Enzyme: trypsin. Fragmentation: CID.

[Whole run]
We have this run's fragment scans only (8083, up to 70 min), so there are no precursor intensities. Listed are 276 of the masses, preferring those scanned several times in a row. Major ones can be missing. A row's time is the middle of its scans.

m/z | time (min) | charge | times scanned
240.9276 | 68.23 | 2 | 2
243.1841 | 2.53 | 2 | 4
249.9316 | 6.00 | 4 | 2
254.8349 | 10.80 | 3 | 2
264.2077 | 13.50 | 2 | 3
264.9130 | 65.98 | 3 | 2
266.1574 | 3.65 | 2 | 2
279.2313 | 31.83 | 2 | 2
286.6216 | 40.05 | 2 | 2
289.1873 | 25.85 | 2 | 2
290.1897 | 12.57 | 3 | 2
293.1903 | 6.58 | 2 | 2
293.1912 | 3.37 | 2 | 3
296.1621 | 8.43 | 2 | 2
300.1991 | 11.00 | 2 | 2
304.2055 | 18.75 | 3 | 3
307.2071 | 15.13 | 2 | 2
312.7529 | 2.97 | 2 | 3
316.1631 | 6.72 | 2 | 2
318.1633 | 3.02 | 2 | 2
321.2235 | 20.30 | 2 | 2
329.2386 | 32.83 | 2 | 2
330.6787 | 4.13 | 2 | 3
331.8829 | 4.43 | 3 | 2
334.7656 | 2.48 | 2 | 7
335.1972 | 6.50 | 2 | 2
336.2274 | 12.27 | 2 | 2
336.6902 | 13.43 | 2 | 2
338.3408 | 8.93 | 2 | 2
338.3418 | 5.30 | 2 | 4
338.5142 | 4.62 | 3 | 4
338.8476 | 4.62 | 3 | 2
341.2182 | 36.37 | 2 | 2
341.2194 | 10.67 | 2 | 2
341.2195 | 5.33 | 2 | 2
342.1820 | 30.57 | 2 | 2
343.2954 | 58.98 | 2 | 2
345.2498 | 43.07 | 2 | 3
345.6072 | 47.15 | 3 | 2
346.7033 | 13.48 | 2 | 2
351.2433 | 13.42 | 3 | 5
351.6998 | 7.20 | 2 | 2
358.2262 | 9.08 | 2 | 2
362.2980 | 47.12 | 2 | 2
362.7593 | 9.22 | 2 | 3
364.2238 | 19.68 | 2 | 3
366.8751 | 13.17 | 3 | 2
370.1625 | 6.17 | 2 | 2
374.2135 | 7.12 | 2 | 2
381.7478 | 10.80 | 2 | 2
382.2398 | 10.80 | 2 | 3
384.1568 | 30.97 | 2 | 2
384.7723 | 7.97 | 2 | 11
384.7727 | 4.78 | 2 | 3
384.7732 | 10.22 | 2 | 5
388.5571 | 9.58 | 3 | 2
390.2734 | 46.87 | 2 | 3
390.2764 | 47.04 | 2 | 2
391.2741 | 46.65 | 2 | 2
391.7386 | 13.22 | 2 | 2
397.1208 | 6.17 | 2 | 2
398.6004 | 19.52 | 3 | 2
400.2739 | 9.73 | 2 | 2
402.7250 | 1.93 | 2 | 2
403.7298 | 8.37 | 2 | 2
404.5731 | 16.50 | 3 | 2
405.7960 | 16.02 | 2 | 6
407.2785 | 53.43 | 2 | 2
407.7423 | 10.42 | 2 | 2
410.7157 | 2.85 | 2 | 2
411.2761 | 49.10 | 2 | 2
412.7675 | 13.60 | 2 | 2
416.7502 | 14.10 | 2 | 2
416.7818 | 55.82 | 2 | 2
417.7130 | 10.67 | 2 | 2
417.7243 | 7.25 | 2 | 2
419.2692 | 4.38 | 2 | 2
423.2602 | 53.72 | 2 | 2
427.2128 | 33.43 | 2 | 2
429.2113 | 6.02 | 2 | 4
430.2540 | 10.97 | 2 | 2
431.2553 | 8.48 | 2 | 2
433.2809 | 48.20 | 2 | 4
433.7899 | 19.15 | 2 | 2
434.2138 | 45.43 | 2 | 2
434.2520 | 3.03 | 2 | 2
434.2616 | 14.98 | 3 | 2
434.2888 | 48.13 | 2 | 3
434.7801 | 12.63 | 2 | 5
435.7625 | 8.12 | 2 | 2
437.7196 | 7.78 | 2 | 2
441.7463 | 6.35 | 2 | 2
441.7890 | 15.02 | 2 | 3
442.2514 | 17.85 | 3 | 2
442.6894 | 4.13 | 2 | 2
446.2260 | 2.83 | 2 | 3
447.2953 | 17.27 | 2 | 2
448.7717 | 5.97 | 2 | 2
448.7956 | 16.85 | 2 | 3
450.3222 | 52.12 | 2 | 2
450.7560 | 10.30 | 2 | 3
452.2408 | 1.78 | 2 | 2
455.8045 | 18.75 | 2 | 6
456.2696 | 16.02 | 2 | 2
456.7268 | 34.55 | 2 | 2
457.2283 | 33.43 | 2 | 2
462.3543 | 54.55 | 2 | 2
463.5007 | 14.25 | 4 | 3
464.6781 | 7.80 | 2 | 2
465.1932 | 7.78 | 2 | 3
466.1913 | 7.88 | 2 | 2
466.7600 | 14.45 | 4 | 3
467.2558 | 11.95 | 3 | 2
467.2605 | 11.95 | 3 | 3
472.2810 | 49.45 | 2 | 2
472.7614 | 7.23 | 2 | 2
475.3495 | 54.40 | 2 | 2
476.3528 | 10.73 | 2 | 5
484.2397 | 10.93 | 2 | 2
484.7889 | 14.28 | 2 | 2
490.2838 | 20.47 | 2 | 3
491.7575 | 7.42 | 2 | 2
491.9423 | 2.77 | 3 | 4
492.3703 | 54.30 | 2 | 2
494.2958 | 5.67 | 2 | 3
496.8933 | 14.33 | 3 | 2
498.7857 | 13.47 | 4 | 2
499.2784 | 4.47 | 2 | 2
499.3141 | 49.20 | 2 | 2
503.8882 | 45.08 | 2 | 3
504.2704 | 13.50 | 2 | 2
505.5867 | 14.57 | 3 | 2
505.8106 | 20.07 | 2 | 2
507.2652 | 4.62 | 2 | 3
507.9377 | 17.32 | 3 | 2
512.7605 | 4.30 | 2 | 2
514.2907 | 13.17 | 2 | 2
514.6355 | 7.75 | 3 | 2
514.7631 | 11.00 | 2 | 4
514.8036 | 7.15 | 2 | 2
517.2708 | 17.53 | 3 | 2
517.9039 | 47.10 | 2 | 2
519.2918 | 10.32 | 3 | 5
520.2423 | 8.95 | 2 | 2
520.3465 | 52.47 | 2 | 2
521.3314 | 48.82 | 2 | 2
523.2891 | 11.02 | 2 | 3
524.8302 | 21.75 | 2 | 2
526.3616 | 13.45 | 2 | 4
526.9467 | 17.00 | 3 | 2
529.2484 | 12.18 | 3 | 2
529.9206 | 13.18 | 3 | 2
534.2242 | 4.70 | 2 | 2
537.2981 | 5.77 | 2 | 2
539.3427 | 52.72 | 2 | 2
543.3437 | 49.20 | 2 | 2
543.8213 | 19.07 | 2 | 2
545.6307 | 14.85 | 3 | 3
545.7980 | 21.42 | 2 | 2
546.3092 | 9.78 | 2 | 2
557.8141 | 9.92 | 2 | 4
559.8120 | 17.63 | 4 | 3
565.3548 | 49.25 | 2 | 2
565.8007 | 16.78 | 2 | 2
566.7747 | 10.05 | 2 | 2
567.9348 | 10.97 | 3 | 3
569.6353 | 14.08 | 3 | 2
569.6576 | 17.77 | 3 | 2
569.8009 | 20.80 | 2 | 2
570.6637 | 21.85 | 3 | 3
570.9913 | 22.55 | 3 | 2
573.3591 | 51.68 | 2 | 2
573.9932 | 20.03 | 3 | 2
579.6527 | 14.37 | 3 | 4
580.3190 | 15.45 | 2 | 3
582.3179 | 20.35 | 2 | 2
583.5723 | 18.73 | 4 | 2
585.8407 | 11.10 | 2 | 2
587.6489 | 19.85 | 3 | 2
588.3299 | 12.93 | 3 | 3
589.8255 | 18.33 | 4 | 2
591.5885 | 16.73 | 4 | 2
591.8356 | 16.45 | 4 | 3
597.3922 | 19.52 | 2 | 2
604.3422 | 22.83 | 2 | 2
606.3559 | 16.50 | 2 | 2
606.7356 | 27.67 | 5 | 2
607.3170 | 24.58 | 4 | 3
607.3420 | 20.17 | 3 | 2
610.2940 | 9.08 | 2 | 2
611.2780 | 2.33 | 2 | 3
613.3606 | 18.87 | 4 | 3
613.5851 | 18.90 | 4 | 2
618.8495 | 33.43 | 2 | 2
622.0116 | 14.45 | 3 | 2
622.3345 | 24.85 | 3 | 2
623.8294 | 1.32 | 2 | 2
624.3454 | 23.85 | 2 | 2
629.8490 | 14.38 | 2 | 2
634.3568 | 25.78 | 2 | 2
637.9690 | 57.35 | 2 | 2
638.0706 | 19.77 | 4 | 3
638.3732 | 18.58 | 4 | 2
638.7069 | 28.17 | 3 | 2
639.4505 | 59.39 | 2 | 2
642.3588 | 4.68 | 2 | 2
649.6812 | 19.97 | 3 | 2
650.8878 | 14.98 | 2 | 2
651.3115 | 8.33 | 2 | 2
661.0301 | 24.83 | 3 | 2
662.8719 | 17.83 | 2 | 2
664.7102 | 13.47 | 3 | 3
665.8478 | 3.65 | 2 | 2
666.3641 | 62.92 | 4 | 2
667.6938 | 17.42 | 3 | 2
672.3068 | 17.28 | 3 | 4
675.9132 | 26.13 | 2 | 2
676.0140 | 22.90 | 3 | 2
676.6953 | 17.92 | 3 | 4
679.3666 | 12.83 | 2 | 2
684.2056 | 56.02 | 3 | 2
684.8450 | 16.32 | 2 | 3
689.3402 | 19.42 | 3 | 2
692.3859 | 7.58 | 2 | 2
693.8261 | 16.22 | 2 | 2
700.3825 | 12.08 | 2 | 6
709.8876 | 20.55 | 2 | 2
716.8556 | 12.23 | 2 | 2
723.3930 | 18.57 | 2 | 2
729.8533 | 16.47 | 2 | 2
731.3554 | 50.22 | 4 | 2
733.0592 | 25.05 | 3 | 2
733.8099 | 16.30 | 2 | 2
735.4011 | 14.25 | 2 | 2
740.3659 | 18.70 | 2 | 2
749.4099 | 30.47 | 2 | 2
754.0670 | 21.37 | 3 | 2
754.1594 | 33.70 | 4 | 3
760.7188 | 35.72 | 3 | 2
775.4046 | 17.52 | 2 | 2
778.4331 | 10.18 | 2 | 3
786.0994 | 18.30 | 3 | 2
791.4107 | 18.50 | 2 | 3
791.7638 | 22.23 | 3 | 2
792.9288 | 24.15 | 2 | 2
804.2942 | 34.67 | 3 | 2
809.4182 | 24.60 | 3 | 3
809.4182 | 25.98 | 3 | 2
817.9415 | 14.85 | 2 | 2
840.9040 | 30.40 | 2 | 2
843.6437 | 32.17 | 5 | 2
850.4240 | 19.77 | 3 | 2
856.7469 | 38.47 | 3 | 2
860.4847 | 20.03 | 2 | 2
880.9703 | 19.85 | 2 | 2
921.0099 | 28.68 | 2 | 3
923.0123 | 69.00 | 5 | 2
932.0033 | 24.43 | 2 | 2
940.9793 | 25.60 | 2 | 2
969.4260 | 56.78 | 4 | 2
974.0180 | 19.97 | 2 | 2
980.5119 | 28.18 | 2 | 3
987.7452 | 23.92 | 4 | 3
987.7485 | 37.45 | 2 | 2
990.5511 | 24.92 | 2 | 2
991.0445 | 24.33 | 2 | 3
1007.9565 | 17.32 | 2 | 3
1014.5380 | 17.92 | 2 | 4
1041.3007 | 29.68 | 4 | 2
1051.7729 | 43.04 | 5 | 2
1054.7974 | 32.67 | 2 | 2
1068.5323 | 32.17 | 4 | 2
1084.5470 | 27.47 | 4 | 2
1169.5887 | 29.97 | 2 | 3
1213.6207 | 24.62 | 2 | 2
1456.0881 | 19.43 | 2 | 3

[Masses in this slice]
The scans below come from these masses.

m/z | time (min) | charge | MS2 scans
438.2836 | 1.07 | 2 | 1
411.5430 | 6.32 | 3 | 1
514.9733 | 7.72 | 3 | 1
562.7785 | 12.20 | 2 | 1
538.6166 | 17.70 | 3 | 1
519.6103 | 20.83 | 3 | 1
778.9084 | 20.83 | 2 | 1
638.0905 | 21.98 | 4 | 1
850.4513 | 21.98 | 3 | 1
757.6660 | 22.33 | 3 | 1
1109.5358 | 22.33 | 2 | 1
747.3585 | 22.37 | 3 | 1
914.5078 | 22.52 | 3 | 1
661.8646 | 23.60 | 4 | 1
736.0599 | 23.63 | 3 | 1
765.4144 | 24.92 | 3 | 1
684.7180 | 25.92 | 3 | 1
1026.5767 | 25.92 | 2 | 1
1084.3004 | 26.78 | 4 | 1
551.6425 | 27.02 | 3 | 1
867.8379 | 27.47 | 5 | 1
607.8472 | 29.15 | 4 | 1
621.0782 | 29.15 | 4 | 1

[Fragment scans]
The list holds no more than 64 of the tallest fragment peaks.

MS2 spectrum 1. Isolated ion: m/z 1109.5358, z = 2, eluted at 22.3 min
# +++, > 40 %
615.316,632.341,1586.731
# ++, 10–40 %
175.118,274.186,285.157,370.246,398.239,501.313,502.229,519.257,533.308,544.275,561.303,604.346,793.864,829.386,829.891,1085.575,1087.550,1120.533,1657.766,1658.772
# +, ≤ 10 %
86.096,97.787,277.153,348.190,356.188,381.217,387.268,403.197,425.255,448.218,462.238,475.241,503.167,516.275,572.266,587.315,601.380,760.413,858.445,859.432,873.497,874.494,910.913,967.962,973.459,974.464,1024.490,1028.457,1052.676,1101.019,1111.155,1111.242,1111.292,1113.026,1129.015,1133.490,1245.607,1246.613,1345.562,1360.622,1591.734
Proposed peptide: IGNIYAPEDC[Carbamidomethyl]PDLC[Carbamidomethyl]VNIVR (very strong, 99%)
Fragment matches: 86.096 [immonium L/I], 175.118 [y(1)], 274.186 [y(2)], 277.153 [int. IY], 285.157 [b(3)], 348.190 [int. IYA], 370.246 [y(3)-NH3], 381.217 [b(4)-NH3], 387.268 [y(3)], 398.239 [b(4)], 448.218 [int. GNIY], 501.313 [y(4)], 533.308 [a(5)], 544.275 [b(5)-NH3], 561.303 [b(5)], 604.346 [a(6)], 615.316 [b(6)-NH3], 632.341 [b(6)], 760.413 [y(6)], 793.864 [y(13)^2], 829.386 [y(14)^2], 829.891 [y(14)^2 isotope], 858.445 [b(8)], 873.497 [y(7)], 910.913 [y(15)^2], 973.459 [b(9)], 974.464 [b(9) isotope], 1024.490 [y(17)^2], 1085.575 [y(9)], 1101.019 [p-NH3^2], 1133.490 [b(10)], 1245.607 [y(10)], 1345.562 [b(12)], 1360.622 [y(11)], 1586.731 [y(13)], 1657.766 [y(14)], 1658.772 [y(14) isotope]

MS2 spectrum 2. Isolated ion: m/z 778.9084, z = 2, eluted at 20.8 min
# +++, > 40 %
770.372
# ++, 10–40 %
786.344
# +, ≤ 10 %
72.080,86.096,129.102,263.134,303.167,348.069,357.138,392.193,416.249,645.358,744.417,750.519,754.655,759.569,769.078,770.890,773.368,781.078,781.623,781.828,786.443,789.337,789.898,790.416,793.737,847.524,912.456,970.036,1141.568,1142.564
Proposed peptide: SSKITQVISSCFTR (moderate, 70%)
Fragment matches: 72.080 [immonium V], 86.096 [immonium L/I], 303.167 [b(3)], 416.249 [b(4)], 645.358 [b(6)], 744.417 [b(7)], 912.456 [y(8)], 1141.568 [y(10)]

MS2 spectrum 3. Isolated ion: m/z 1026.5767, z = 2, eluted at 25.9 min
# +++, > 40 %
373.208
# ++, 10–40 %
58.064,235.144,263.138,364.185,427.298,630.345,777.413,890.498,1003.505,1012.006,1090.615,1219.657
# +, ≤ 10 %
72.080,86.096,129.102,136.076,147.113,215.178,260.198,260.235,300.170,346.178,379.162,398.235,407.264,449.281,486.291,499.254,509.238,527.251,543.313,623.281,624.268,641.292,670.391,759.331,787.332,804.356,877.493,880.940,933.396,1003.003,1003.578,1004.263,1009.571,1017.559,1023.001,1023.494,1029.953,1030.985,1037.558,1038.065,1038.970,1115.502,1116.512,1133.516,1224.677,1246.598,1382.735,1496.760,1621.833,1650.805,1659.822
Proposed peptide: WLLSAVSASGTTETLKFLK (strong, 90%)
Fragment matches: 72.080 [immonium V], 86.096 [immonium L/I], 129.102 [y(1)-H2O], 147.113 [y(1)], 260.198 [y(2)], 300.170 [b(2)], 407.264 [y(3)], 670.391 [b(6)], 1017.559 [p-H2O^2], 1224.677 [y(11)], 1382.735 [y(13)]

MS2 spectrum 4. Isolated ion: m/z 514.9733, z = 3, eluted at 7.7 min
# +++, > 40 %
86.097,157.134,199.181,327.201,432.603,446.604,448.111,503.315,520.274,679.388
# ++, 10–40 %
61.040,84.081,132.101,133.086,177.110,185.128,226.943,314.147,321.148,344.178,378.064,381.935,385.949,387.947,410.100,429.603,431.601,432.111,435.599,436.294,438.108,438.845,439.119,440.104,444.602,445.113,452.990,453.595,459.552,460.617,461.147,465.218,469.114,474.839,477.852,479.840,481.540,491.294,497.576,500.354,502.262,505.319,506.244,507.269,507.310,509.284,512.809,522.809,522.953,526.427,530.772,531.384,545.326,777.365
Proposed peptide: unidentified

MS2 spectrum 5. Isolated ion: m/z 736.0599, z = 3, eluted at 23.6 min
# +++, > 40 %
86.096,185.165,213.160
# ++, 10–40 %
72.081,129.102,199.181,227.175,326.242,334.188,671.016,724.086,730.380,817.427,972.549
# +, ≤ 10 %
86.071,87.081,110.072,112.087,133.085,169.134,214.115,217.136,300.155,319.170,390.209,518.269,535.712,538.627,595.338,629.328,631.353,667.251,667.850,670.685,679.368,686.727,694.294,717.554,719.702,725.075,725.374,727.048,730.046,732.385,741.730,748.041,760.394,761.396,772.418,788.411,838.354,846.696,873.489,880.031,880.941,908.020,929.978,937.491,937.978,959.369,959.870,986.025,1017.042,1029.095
Proposed peptide: PVHTDADIDKIQLEIQAGSR (strong, 85%)
Fragment matches: 72.081 [immonium V], 86.096 [immonium L/I], 110.072 [immonium H], 112.087 [immonium R-NH3], 169.134 [a(2)], 300.155 [int. ADI], 319.170 [y(3)], 334.188 [b(3)], 390.209 [y(4)], 518.269 [y(5)], 631.353 [y(6)], 670.685 [y(18)^3], 671.016 [y(18)^3 isotope], 679.368 [y(12)^2], 730.046 [p-H2O^3], 730.380 [p-NH3^3], 760.394 [y(7)], 788.411 [b(14)^2], 873.489 [y(8)]

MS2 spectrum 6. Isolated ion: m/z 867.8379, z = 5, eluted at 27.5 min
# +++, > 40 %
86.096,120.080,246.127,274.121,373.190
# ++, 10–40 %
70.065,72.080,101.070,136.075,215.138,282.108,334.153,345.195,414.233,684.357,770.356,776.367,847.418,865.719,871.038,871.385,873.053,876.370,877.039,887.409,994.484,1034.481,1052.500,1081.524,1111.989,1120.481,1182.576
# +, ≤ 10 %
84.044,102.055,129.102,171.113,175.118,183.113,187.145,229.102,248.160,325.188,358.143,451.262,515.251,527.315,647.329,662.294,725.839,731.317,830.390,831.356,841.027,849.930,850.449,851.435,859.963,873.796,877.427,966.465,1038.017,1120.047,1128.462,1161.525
Proposed peptide: LTQALTGQLSIPIKFEYSN[Deamidated]GHVGNLMAPDSVSDDGLNIYR (weak, 45%); or LTQALTGQLSIPIKFEYSNGHVGN[Deamidated]LMAPDSVSDDGLNIYR (very weak, 10%)
Fragment matches under the best match: 70.065 [immonium P], 72.080 [immonium V], 84.044 [immonium E-H2O], 86.096 [immonium L/I], 101.070 [immonium Q], 102.055 [immonium E], 120.080 [immonium F], 136.075 [immonium Y], 175.118 [y(1)], 187.145 [a(2)], 215.138 [b(2)], 325.188 [b(3)-H2O], 414.233 [b(4)], 451.262 [y(3)], 527.315 [b(5)], 725.839 [y(13)^2], 865.719 [y(24)^3], 1034.481 [y(9)-H2O], 1052.500 [y(9)]

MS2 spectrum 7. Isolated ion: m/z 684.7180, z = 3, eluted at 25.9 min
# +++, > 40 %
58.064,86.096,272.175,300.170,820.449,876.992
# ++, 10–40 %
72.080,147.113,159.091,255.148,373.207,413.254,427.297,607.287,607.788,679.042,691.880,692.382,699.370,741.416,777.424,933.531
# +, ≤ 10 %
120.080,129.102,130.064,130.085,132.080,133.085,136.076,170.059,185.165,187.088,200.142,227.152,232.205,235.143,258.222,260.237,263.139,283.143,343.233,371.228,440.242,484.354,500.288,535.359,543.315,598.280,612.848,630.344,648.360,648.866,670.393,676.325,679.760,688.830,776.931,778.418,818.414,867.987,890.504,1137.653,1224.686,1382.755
The same neutral mass as scan 3, in a different charge state and at about the same time. The peaks in common include that scan's b(2), b(6), y(1), y(11) and y(13).
Proposed peptide: WLLSAVSASGTTETLKFLK (very strong, 99%)
Fragment matches: 72.080 [immonium V], 86.096 [immonium L/I], 120.080 [immonium F], 129.102 [y(1)-H2O], 130.085 [y(1)-NH3], 147.113 [y(1)], 159.091 [immonium W], 272.175 [a(2)], 300.170 [b(2)], 343.233 [int. TLK], 371.228 [int. LSAV], 413.254 [b(3)], 500.288 [b(4)], 535.359 [y(4)], 612.848 [y(11)^2], 648.360 [y(12)^2], 648.866 [y(12)^2 isotope], 670.393 [b(6)], 679.042 [p-NH3^3], 691.880 [y(13)^2], 692.382 [y(13)^2 isotope], 741.416 [y(14)^2], 776.931 [y(15)^2], 820.449 [y(16)^2], 867.987 [y(17)-H2O^2], 876.992 [y(17)^2], 933.531 [y(18)^2], 1137.653 [y(10)], 1224.686 [y(11)], 1382.755 [y(13)]

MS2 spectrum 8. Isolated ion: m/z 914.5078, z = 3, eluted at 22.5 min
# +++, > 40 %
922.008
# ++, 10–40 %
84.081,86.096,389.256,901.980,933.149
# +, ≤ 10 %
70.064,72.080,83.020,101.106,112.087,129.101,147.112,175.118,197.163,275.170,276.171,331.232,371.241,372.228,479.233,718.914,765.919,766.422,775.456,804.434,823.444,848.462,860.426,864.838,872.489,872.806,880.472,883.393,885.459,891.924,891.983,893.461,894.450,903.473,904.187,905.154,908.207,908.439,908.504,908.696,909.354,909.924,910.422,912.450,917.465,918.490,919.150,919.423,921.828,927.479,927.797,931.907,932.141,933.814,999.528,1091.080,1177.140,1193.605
Proposed peptide: KFLPGYAAGASELPLKVHETAVMALK (strong, 90%)
Fragment matches: 70.064 [immonium P], 72.080 [immonium V], 84.081 [immonium K-NH3], 86.096 [immonium L/I], 101.106 [a(1)], 129.101 [y(1)-H2O], 147.112 [y(1)], 276.171 [b(2)], 331.232 [y(3)], 371.241 [b(3)-H2O], 372.228 [b(3)-NH3], 389.256 [b(3)], 718.914 [y(13)^2], 775.456 [y(14)^2], 848.462 [b(8)], 908.504 [p-H2O^3], 999.528 [y(9)], 1091.080 [b(21)^2], 1177.140 [y(23)^2]

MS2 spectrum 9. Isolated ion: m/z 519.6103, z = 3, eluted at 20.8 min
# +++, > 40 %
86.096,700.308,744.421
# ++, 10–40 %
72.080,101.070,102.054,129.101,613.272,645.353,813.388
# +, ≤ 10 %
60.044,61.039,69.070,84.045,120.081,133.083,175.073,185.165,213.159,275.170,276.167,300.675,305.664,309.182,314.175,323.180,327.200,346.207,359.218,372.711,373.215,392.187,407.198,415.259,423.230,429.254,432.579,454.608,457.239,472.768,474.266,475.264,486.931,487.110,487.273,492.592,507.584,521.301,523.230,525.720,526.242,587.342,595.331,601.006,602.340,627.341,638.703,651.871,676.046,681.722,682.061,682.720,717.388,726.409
Proposed peptide: SSKITQVISSCFTR (very strong, 99%)
Fragment matches: 60.044 [a(1)], 72.080 [immonium V], 84.045 [immonium Q-NH3], 86.096 [immonium L/I], 101.070 [immonium Q], 120.081 [immonium F], 175.073 [b(2)], 185.165 [int. VI-CO], 213.159 [int. VI], 275.170 [a(3)], 276.167 [y(2)], 314.175 [b(6)-H2O^2], 323.180 [b(6)^2], 372.711 [b(7)^2], 407.198 [y(7)^2], 423.230 [y(3)], 429.254 [b(8)^2], 472.768 [b(9)^2], 526.242 [y(4)], 613.272 [y(5)], 627.341 [b(6)-H2O], 645.353 [b(6)], 700.308 [y(6)], 726.409 [b(7)-H2O], 744.421 [b(7)], 813.388 [y(7)]

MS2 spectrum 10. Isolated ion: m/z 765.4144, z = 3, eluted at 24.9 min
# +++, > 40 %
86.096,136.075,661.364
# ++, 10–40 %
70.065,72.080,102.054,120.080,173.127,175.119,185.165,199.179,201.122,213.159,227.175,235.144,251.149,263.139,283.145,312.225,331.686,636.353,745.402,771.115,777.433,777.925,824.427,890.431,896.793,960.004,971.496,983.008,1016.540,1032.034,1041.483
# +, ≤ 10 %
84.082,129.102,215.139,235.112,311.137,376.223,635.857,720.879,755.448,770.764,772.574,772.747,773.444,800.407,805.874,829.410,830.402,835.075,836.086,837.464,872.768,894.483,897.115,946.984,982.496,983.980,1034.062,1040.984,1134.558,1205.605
Proposed peptide: VYLMNSPNTVFPSDIITKVR (strong, 90%)
Fragment matches: 70.065 [immonium P], 72.080 [immonium V], 84.082 [immonium K-NH3], 86.096 [immonium L/I], 120.080 [immonium F], 136.075 [immonium Y], 175.119 [y(1)], 235.144 [a(2)], 263.139 [b(2)], 376.223 [b(3)], 837.464 [y(15)^2], 894.483 [y(16)^2], 960.004 [y(17)^2], 1016.540 [y(18)^2]

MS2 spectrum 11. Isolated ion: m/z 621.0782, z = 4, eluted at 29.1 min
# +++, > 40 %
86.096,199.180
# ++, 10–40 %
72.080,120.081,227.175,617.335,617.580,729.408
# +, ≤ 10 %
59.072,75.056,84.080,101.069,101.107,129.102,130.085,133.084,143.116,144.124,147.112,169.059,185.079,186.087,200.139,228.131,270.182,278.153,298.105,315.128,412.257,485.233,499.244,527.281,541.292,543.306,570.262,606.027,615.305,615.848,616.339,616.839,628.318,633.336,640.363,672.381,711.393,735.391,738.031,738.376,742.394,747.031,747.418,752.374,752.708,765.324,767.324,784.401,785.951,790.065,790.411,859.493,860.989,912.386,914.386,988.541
Proposed peptide: no reliable match

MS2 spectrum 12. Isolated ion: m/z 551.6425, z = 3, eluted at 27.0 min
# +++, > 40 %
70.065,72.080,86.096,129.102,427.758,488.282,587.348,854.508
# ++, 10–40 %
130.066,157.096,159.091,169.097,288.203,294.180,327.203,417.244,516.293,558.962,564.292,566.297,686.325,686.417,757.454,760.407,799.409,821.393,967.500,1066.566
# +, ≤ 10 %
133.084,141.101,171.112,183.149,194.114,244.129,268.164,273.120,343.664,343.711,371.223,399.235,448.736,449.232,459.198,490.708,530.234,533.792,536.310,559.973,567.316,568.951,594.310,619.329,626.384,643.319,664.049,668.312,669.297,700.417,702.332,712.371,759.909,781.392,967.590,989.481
Proposed peptide: GVSGQWALPAVVAELR (very strong, 99%)
Fragment matches: 70.065 [immonium P], 72.080 [immonium V], 86.096 [immonium L/I], 129.102 [a(2)], 141.101 [int. PA-CO], 157.096 [b(2)], 159.091 [immonium W], 169.097 [int. PA], 171.112 [int. AV], 244.129 [b(3)], 268.164 [int. PAV], 273.120 [int. SGQ], 288.203 [y(2)], 294.180 [y(5)^2], 343.711 [y(6)^2], 399.235 [y(3)-H2O], 417.244 [y(3)], 427.758 [y(8)^2], 459.198 [int. SGQW], 488.282 [y(4)], 567.316 [int. PAVVAE], 587.348 [y(5)], 668.312 [b(7)-H2O], 669.297 [b(7)-NH3], 686.325 [b(7)], 686.417 [y(6)], 757.454 [y(7)], 781.392 [b(8)-H2O], 799.409 [b(8)], 854.508 [y(8)], 967.500 [b(10)], 967.590 [y(9)], 1066.566 [b(11)]

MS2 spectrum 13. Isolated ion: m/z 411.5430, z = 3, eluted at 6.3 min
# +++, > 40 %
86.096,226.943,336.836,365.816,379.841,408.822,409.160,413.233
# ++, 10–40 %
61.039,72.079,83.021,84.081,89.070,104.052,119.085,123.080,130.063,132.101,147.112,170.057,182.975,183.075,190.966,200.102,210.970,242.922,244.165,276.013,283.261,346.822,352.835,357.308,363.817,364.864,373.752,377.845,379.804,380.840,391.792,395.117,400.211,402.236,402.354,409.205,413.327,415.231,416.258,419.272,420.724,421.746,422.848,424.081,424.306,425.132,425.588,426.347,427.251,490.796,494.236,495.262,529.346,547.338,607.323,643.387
Proposed peptide: unknown

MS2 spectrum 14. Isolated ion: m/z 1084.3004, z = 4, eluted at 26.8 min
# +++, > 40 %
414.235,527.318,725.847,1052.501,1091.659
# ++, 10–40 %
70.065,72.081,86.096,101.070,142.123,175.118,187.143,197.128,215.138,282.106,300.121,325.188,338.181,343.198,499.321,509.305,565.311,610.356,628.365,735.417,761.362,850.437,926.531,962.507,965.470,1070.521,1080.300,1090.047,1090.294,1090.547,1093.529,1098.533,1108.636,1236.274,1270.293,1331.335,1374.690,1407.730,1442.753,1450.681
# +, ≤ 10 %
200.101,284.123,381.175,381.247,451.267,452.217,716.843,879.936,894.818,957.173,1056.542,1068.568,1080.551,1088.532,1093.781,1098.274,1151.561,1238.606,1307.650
Proposed peptide: LTQALTGQLSIPIKFEYSNGHVGNLMAPDSVSDDGLNIYR (very strong, 99%)
Fragment matches: 70.065 [immonium P], 72.081 [immonium V], 86.096 [immonium L/I], 101.070 [immonium Q], 175.118 [y(1)], 187.143 [a(2)], 197.128 [b(2)-H2O], 215.138 [b(2)], 284.123 [int. APD], 300.121 [int. PDS], 325.188 [b(3)-H2O], 338.181 [y(2)], 343.198 [b(3)], 414.235 [b(4)], 451.267 [y(3)], 499.321 [a(5)], 509.305 [b(5)-H2O], 527.318 [b(5)], 565.311 [y(4)], 610.356 [b(6)-H2O], 628.365 [b(6)], 716.843 [y(13)-H2O^2], 725.847 [y(13)^2], 735.417 [y(6)], 761.362 [y(14)^2], 850.437 [y(7)], 894.818 [b(25)^3], 926.531 [b(9)], 965.470 [y(8)], 1052.501 [y(9)], 1108.636 [b(11)-H2O], 1151.561 [y(10)], 1236.274 [y(34)^3], 1238.606 [y(11)], 1307.650 [y(36)^3], 1331.335 [y(37)^3], 1442.753 [b(27)^2], 1450.681 [y(13)]

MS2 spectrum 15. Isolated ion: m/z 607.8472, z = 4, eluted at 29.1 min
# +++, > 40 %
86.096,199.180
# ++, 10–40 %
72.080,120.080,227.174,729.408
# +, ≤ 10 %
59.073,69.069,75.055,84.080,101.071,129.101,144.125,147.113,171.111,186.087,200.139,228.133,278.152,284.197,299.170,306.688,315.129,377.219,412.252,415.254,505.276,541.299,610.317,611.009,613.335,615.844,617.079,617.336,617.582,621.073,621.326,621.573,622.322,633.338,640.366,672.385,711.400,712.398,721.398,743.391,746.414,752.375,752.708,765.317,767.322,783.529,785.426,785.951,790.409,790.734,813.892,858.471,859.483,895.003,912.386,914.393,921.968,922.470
Proposed peptide: ILGQEVAFININKELLQQVMK (very strong, 99%)
Fragment matches: 72.080 [immonium V], 84.080 [immonium K-NH3], 86.096 [immonium L/I], 101.071 [immonium Q], 120.080 [immonium F], 129.101 [y(1)-H2O], 147.113 [y(1)], 171.111 [int. LG], 186.087 [int. GQ], 199.180 [a(2)], 200.139 [int. IN-CO], 227.174 [b(2)], 228.133 [int. IN], 278.152 [y(2)], 284.197 [b(3)], 299.170 [int. LGQ], 315.129 [int. GQE], 377.219 [y(3)], 412.252 [b(4)], 505.276 [y(4)], 541.299 [b(5)], 615.844 [y(10)^2], 633.338 [y(5)], 640.366 [b(6)], 672.385 [y(11)^2], 711.400 [b(7)], 712.398 [b(13)-NH3^2], 729.408 [y(12)^2], 746.414 [y(6)], 785.426 [b(14)^2], 785.951 [y(13)^2], 858.471 [b(8)], 859.483 [y(14)^2], 895.003 [y(15)^2]

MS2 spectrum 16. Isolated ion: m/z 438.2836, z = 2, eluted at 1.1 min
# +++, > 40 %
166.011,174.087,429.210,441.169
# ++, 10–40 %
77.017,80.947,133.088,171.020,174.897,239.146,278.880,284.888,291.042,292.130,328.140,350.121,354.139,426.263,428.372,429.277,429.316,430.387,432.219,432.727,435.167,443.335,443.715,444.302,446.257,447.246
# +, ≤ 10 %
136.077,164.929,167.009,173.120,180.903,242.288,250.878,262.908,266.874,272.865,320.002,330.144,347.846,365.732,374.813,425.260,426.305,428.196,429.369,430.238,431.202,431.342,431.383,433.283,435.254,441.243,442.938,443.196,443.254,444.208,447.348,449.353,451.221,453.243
Proposed peptide: no confident match

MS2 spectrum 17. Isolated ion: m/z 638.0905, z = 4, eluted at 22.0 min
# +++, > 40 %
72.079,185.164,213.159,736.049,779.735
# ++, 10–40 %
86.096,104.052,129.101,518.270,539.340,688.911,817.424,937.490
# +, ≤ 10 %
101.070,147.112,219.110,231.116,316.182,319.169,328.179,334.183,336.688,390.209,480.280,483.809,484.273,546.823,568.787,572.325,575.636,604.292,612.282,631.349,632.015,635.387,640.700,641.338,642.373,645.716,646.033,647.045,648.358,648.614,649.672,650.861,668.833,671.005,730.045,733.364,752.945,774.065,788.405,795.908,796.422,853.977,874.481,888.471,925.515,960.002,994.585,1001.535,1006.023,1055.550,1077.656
Against scan 5, this peptide measures about 343.18 Da heavier. Shared peaks include scan 5's y(3), y(4), y(5) and y(6). Moved by the same mass, divided by the ion's charge: that scan's b(14)^2 to 960.002 (b(17)^2 here).
Proposed peptide: VLMPVHTDADIDKIQLEIQAGSR (moderate, 80%)
Fragment matches: 72.079 [immonium V], 86.096 [immonium L/I], 101.070 [immonium Q], 104.052 [immonium M], 185.164 [a(2)], 213.159 [b(2)], 316.182 [y(6)^2], 319.169 [y(3)], 390.209 [y(4)], 484.273 [int. IQLE], 518.270 [y(5)], 631.349 [y(6)], 736.049 [y(20)^3], 779.735 [y(21)^3], 817.424 [y(22)^3], 960.002 [b(17)^2], 1001.535 [y(9)]

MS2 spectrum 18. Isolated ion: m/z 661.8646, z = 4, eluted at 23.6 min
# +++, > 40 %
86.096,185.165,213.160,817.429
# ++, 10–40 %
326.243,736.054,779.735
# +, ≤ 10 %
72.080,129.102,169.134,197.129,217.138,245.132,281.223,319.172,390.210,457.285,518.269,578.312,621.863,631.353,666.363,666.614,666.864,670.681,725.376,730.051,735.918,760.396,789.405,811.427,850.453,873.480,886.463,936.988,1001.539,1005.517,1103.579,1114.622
Proposed peptide: unidentified

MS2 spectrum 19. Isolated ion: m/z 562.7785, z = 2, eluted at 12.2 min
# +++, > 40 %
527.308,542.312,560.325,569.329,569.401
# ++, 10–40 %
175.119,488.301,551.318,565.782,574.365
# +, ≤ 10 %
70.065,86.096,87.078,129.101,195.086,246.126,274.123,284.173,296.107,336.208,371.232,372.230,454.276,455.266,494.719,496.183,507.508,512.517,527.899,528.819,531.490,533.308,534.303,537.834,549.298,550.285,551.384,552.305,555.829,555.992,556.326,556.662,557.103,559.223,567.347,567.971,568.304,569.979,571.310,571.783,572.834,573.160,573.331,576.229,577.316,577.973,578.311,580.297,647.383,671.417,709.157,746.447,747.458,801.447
Proposed peptide: no peptide assigned

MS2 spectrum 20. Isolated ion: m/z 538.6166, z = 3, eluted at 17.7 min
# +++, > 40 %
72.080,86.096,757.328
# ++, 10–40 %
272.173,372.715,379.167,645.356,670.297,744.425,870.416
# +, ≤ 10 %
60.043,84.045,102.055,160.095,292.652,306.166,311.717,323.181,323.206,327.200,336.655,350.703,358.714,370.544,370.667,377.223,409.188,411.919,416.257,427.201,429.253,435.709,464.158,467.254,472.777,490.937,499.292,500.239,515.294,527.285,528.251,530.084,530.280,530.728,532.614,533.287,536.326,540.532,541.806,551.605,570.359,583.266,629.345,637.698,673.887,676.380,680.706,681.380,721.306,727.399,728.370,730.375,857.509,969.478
Compared with scan 9, the neutral mass is about 57.02 Da heavier. The peaks in common include scan 9's b(6), b(6)^2, b(7), b(7)^2, b(8)^2 and b(9)^2. Moved by the same mass, divided by the ion's charge: that scan's y(4) to 583.266, y(5) to 670.297, y(6) to 757.328, y(7) to 870.416, y(7)^2 to 435.709.
Proposed peptide: SSKITQVISSC[Carbamidomethyl]FTR (strong, 90%)
Fragment matches: 60.043 [a(1)], 72.080 [immonium V], 84.045 [immonium Q-NH3], 86.096 [immonium L/I], 323.181 [b(6)^2], 372.715 [b(7)^2], 379.167 [y(6)^2], 427.201 [y(7)-NH3^2], 429.253 [b(8)^2], 435.709 [y(7)^2], 472.777 [b(9)^2], 499.292 [b(5)-H2O], 532.614 [p-H2O^3], 583.266 [y(4)], 645.356 [b(6)], 670.297 [y(5)], 727.399 [b(7)-NH3], 744.425 [b(7)], 757.328 [y(6)], 857.509 [b(8)], 870.416 [y(7)], 969.478 [y(8)]

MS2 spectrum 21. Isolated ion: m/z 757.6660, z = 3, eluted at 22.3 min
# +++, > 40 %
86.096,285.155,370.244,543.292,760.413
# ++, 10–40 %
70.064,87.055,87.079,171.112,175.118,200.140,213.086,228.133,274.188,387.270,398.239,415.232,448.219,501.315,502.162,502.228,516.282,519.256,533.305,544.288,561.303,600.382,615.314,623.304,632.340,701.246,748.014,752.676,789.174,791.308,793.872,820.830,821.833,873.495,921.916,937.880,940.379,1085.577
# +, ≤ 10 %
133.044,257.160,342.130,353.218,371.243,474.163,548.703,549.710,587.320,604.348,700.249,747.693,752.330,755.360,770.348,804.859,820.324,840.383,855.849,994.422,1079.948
Relative to scan 1, this peptide measures about 52.92 Da heavier. Recurring here: that scan's b(6), y(1), y(2), y(3), y(4), y(6), y(7) and y(9). Shifted by that mass, divided by the ion's charge: that scan's y(13)^2 to 820.324, y(14)^2 to 855.849.
Proposed peptide: IGNIYAPEDC[Carbamidomethyl]PDLC[Carbamidomethyl]VNIVR with an iron(III) ion in place of three protons (+52.911 Da); the site is not settled (strong, 90%)
Fragment matches: 70.064 [immonium P], 86.096 [immonium L/I], 87.055 [immonium N], 133.044 [immonium C(cam)], 171.112 [b(2)], 175.118 [y(1)], 200.140 [int. NI-CO], 213.086 [int. PD], 228.133 [int. NI], 257.160 [a(3)], 274.188 [y(2)], 285.155 [b(3)], 370.244 [y(3)-NH3], 387.270 [y(3)], 398.239 [b(4)], 448.219 [int. GNIY], 501.315 [y(4)], 533.305 [a(5)], 543.292 [y(9)^2], 561.303 [b(5)], 600.382 [y(5)], 604.348 [a(6)], 615.314 [b(6)-NH3], 623.304 [y(10)^2], 632.340 [b(6)], 760.413 [y(6)], 820.324 [y(13)^2], 855.849 [y(14)^2], 873.495 [y(7)], 1085.577 [y(9)]

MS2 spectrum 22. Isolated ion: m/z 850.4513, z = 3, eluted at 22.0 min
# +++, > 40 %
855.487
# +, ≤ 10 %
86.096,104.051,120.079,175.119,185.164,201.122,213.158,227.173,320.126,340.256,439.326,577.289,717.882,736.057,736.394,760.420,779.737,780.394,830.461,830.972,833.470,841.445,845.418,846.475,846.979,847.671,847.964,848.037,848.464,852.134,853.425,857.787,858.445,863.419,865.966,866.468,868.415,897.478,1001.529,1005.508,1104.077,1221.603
Proposed peptide: VLMPVHTDADIDKIQLEIQAGSR (weak, 60%)
Fragment matches: 86.096 [immonium L/I], 104.051 [immonium M], 175.119 [y(1)], 185.164 [a(2)], 213.158 [b(2)], 736.057 [y(20)^3], 736.394 [y(20)^3 isotope], 760.420 [b(7)-H2O], 779.737 [y(21)^3], 1001.529 [y(9)], 1005.508 [y(18)^2]

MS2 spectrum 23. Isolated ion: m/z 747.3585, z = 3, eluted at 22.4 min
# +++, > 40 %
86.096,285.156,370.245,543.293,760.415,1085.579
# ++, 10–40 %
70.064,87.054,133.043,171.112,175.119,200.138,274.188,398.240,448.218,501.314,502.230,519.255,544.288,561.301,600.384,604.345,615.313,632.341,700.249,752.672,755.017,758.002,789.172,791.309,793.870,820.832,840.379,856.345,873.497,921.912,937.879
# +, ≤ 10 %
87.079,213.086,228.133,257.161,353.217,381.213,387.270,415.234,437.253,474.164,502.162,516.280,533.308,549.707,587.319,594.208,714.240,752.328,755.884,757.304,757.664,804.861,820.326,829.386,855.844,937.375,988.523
Against scan 1, the neutral mass is about 22.00 Da heavier. The peaks in common include that scan's b(6), y(1), y(2), y(3), y(4), y(6), y(7) and y(9). Shifted by that mass, divided by the ion's charge: scan 1's y(13)^2 to 804.861, y(14)^2 to 840.379, y(15)^2 to 921.912.
Proposed peptide: IGNIYAPEDC[Carbamidomethyl]PDLC[Carbamidomethyl]VNIVR, carrying a sodium ion in place of a proton (+21.982 Da) at an undetermined site (strong, 90%)
Fragment matches: 70.064 [immonium P], 86.096 [immonium L/I], 87.054 [immonium N], 133.043 [immonium C(cam)], 171.112 [b(2)], 175.119 [y(1)], 200.138 [int. NI-CO], 213.086 [int. PD], 228.133 [int. NI], 257.161 [a(3)], 274.188 [y(2)], 285.156 [b(3)], 370.245 [y(3)-NH3], 381.213 [b(4)-NH3], 387.270 [y(3)], 398.240 [b(4)], 437.253 [y(7)^2], 448.218 [int. GNIY], 501.314 [y(4)], 533.308 [a(5)], 543.293 [y(9)^2], 561.301 [b(5)], 600.384 [y(5)], 604.345 [a(6)], 615.313 [b(6)-NH3], 632.341 [b(6)], 760.415 [y(6)], 804.861 [y(13)^2], 840.379 [y(14)^2], 873.497 [y(7)], 921.912 [y(15)^2], 988.523 [y(8)], 1085.579 [y(9)]

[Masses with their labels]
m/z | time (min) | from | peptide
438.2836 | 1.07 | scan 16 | unlabelled
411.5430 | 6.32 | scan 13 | unlabelled
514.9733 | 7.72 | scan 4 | unlabelled
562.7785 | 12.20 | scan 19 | unlabelled
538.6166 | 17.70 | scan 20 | SSKITQVISSC[Carbamidomethyl]FTR
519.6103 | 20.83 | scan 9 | SSKITQVISSCFTR
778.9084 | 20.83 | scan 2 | SSKITQVISSCFTR (uncertain)
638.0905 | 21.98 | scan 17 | VLMPVHTDADIDKIQLEIQAGSR (uncertain)
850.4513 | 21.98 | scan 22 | VLMPVHTDADIDKIQLEIQAGSR (uncertain)
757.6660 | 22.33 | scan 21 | IGNIYAPEDC[Carbamidomethyl]PDLC[Carbamidomethyl]VNIVR with an iron(III) ion in place of three protons (+52.911 Da) (unlocalised)
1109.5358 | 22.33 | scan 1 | IGNIYAPEDC[Carbamidomethyl]PDLC[Carbamidomethyl]VNIVR
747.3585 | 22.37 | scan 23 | IGNIYAPEDC[Carbamidomethyl]PDLC[Carbamidomethyl]VNIVR with a sodium ion in place of a proton (+21.982 Da) (unlocalised)
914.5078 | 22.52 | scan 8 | KFLPGYAAGASELPLKVHETAVMALK
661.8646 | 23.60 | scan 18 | unlabelled
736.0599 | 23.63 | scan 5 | PVHTDADIDKIQLEIQAGSR
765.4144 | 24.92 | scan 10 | VYLMNSPNTVFPSDIITKVR
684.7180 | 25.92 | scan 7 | WLLSAVSASGTTETLKFLK
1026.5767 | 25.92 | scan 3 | WLLSAVSASGTTETLKFLK
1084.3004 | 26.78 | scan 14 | LTQALTGQLSIPIKFEYSNGHVGNLMAPDSVSDDGLNIYR
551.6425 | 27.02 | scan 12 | GVSGQWALPAVVAELR
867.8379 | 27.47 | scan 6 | LTQALTGQLSIPIKFEYSN[Deamidated]GHVGNLMAPDSVSDDGLNIYR (only a guess)
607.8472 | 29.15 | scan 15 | ILGQEVAFININKELLQQVMK
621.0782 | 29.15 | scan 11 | unlabelled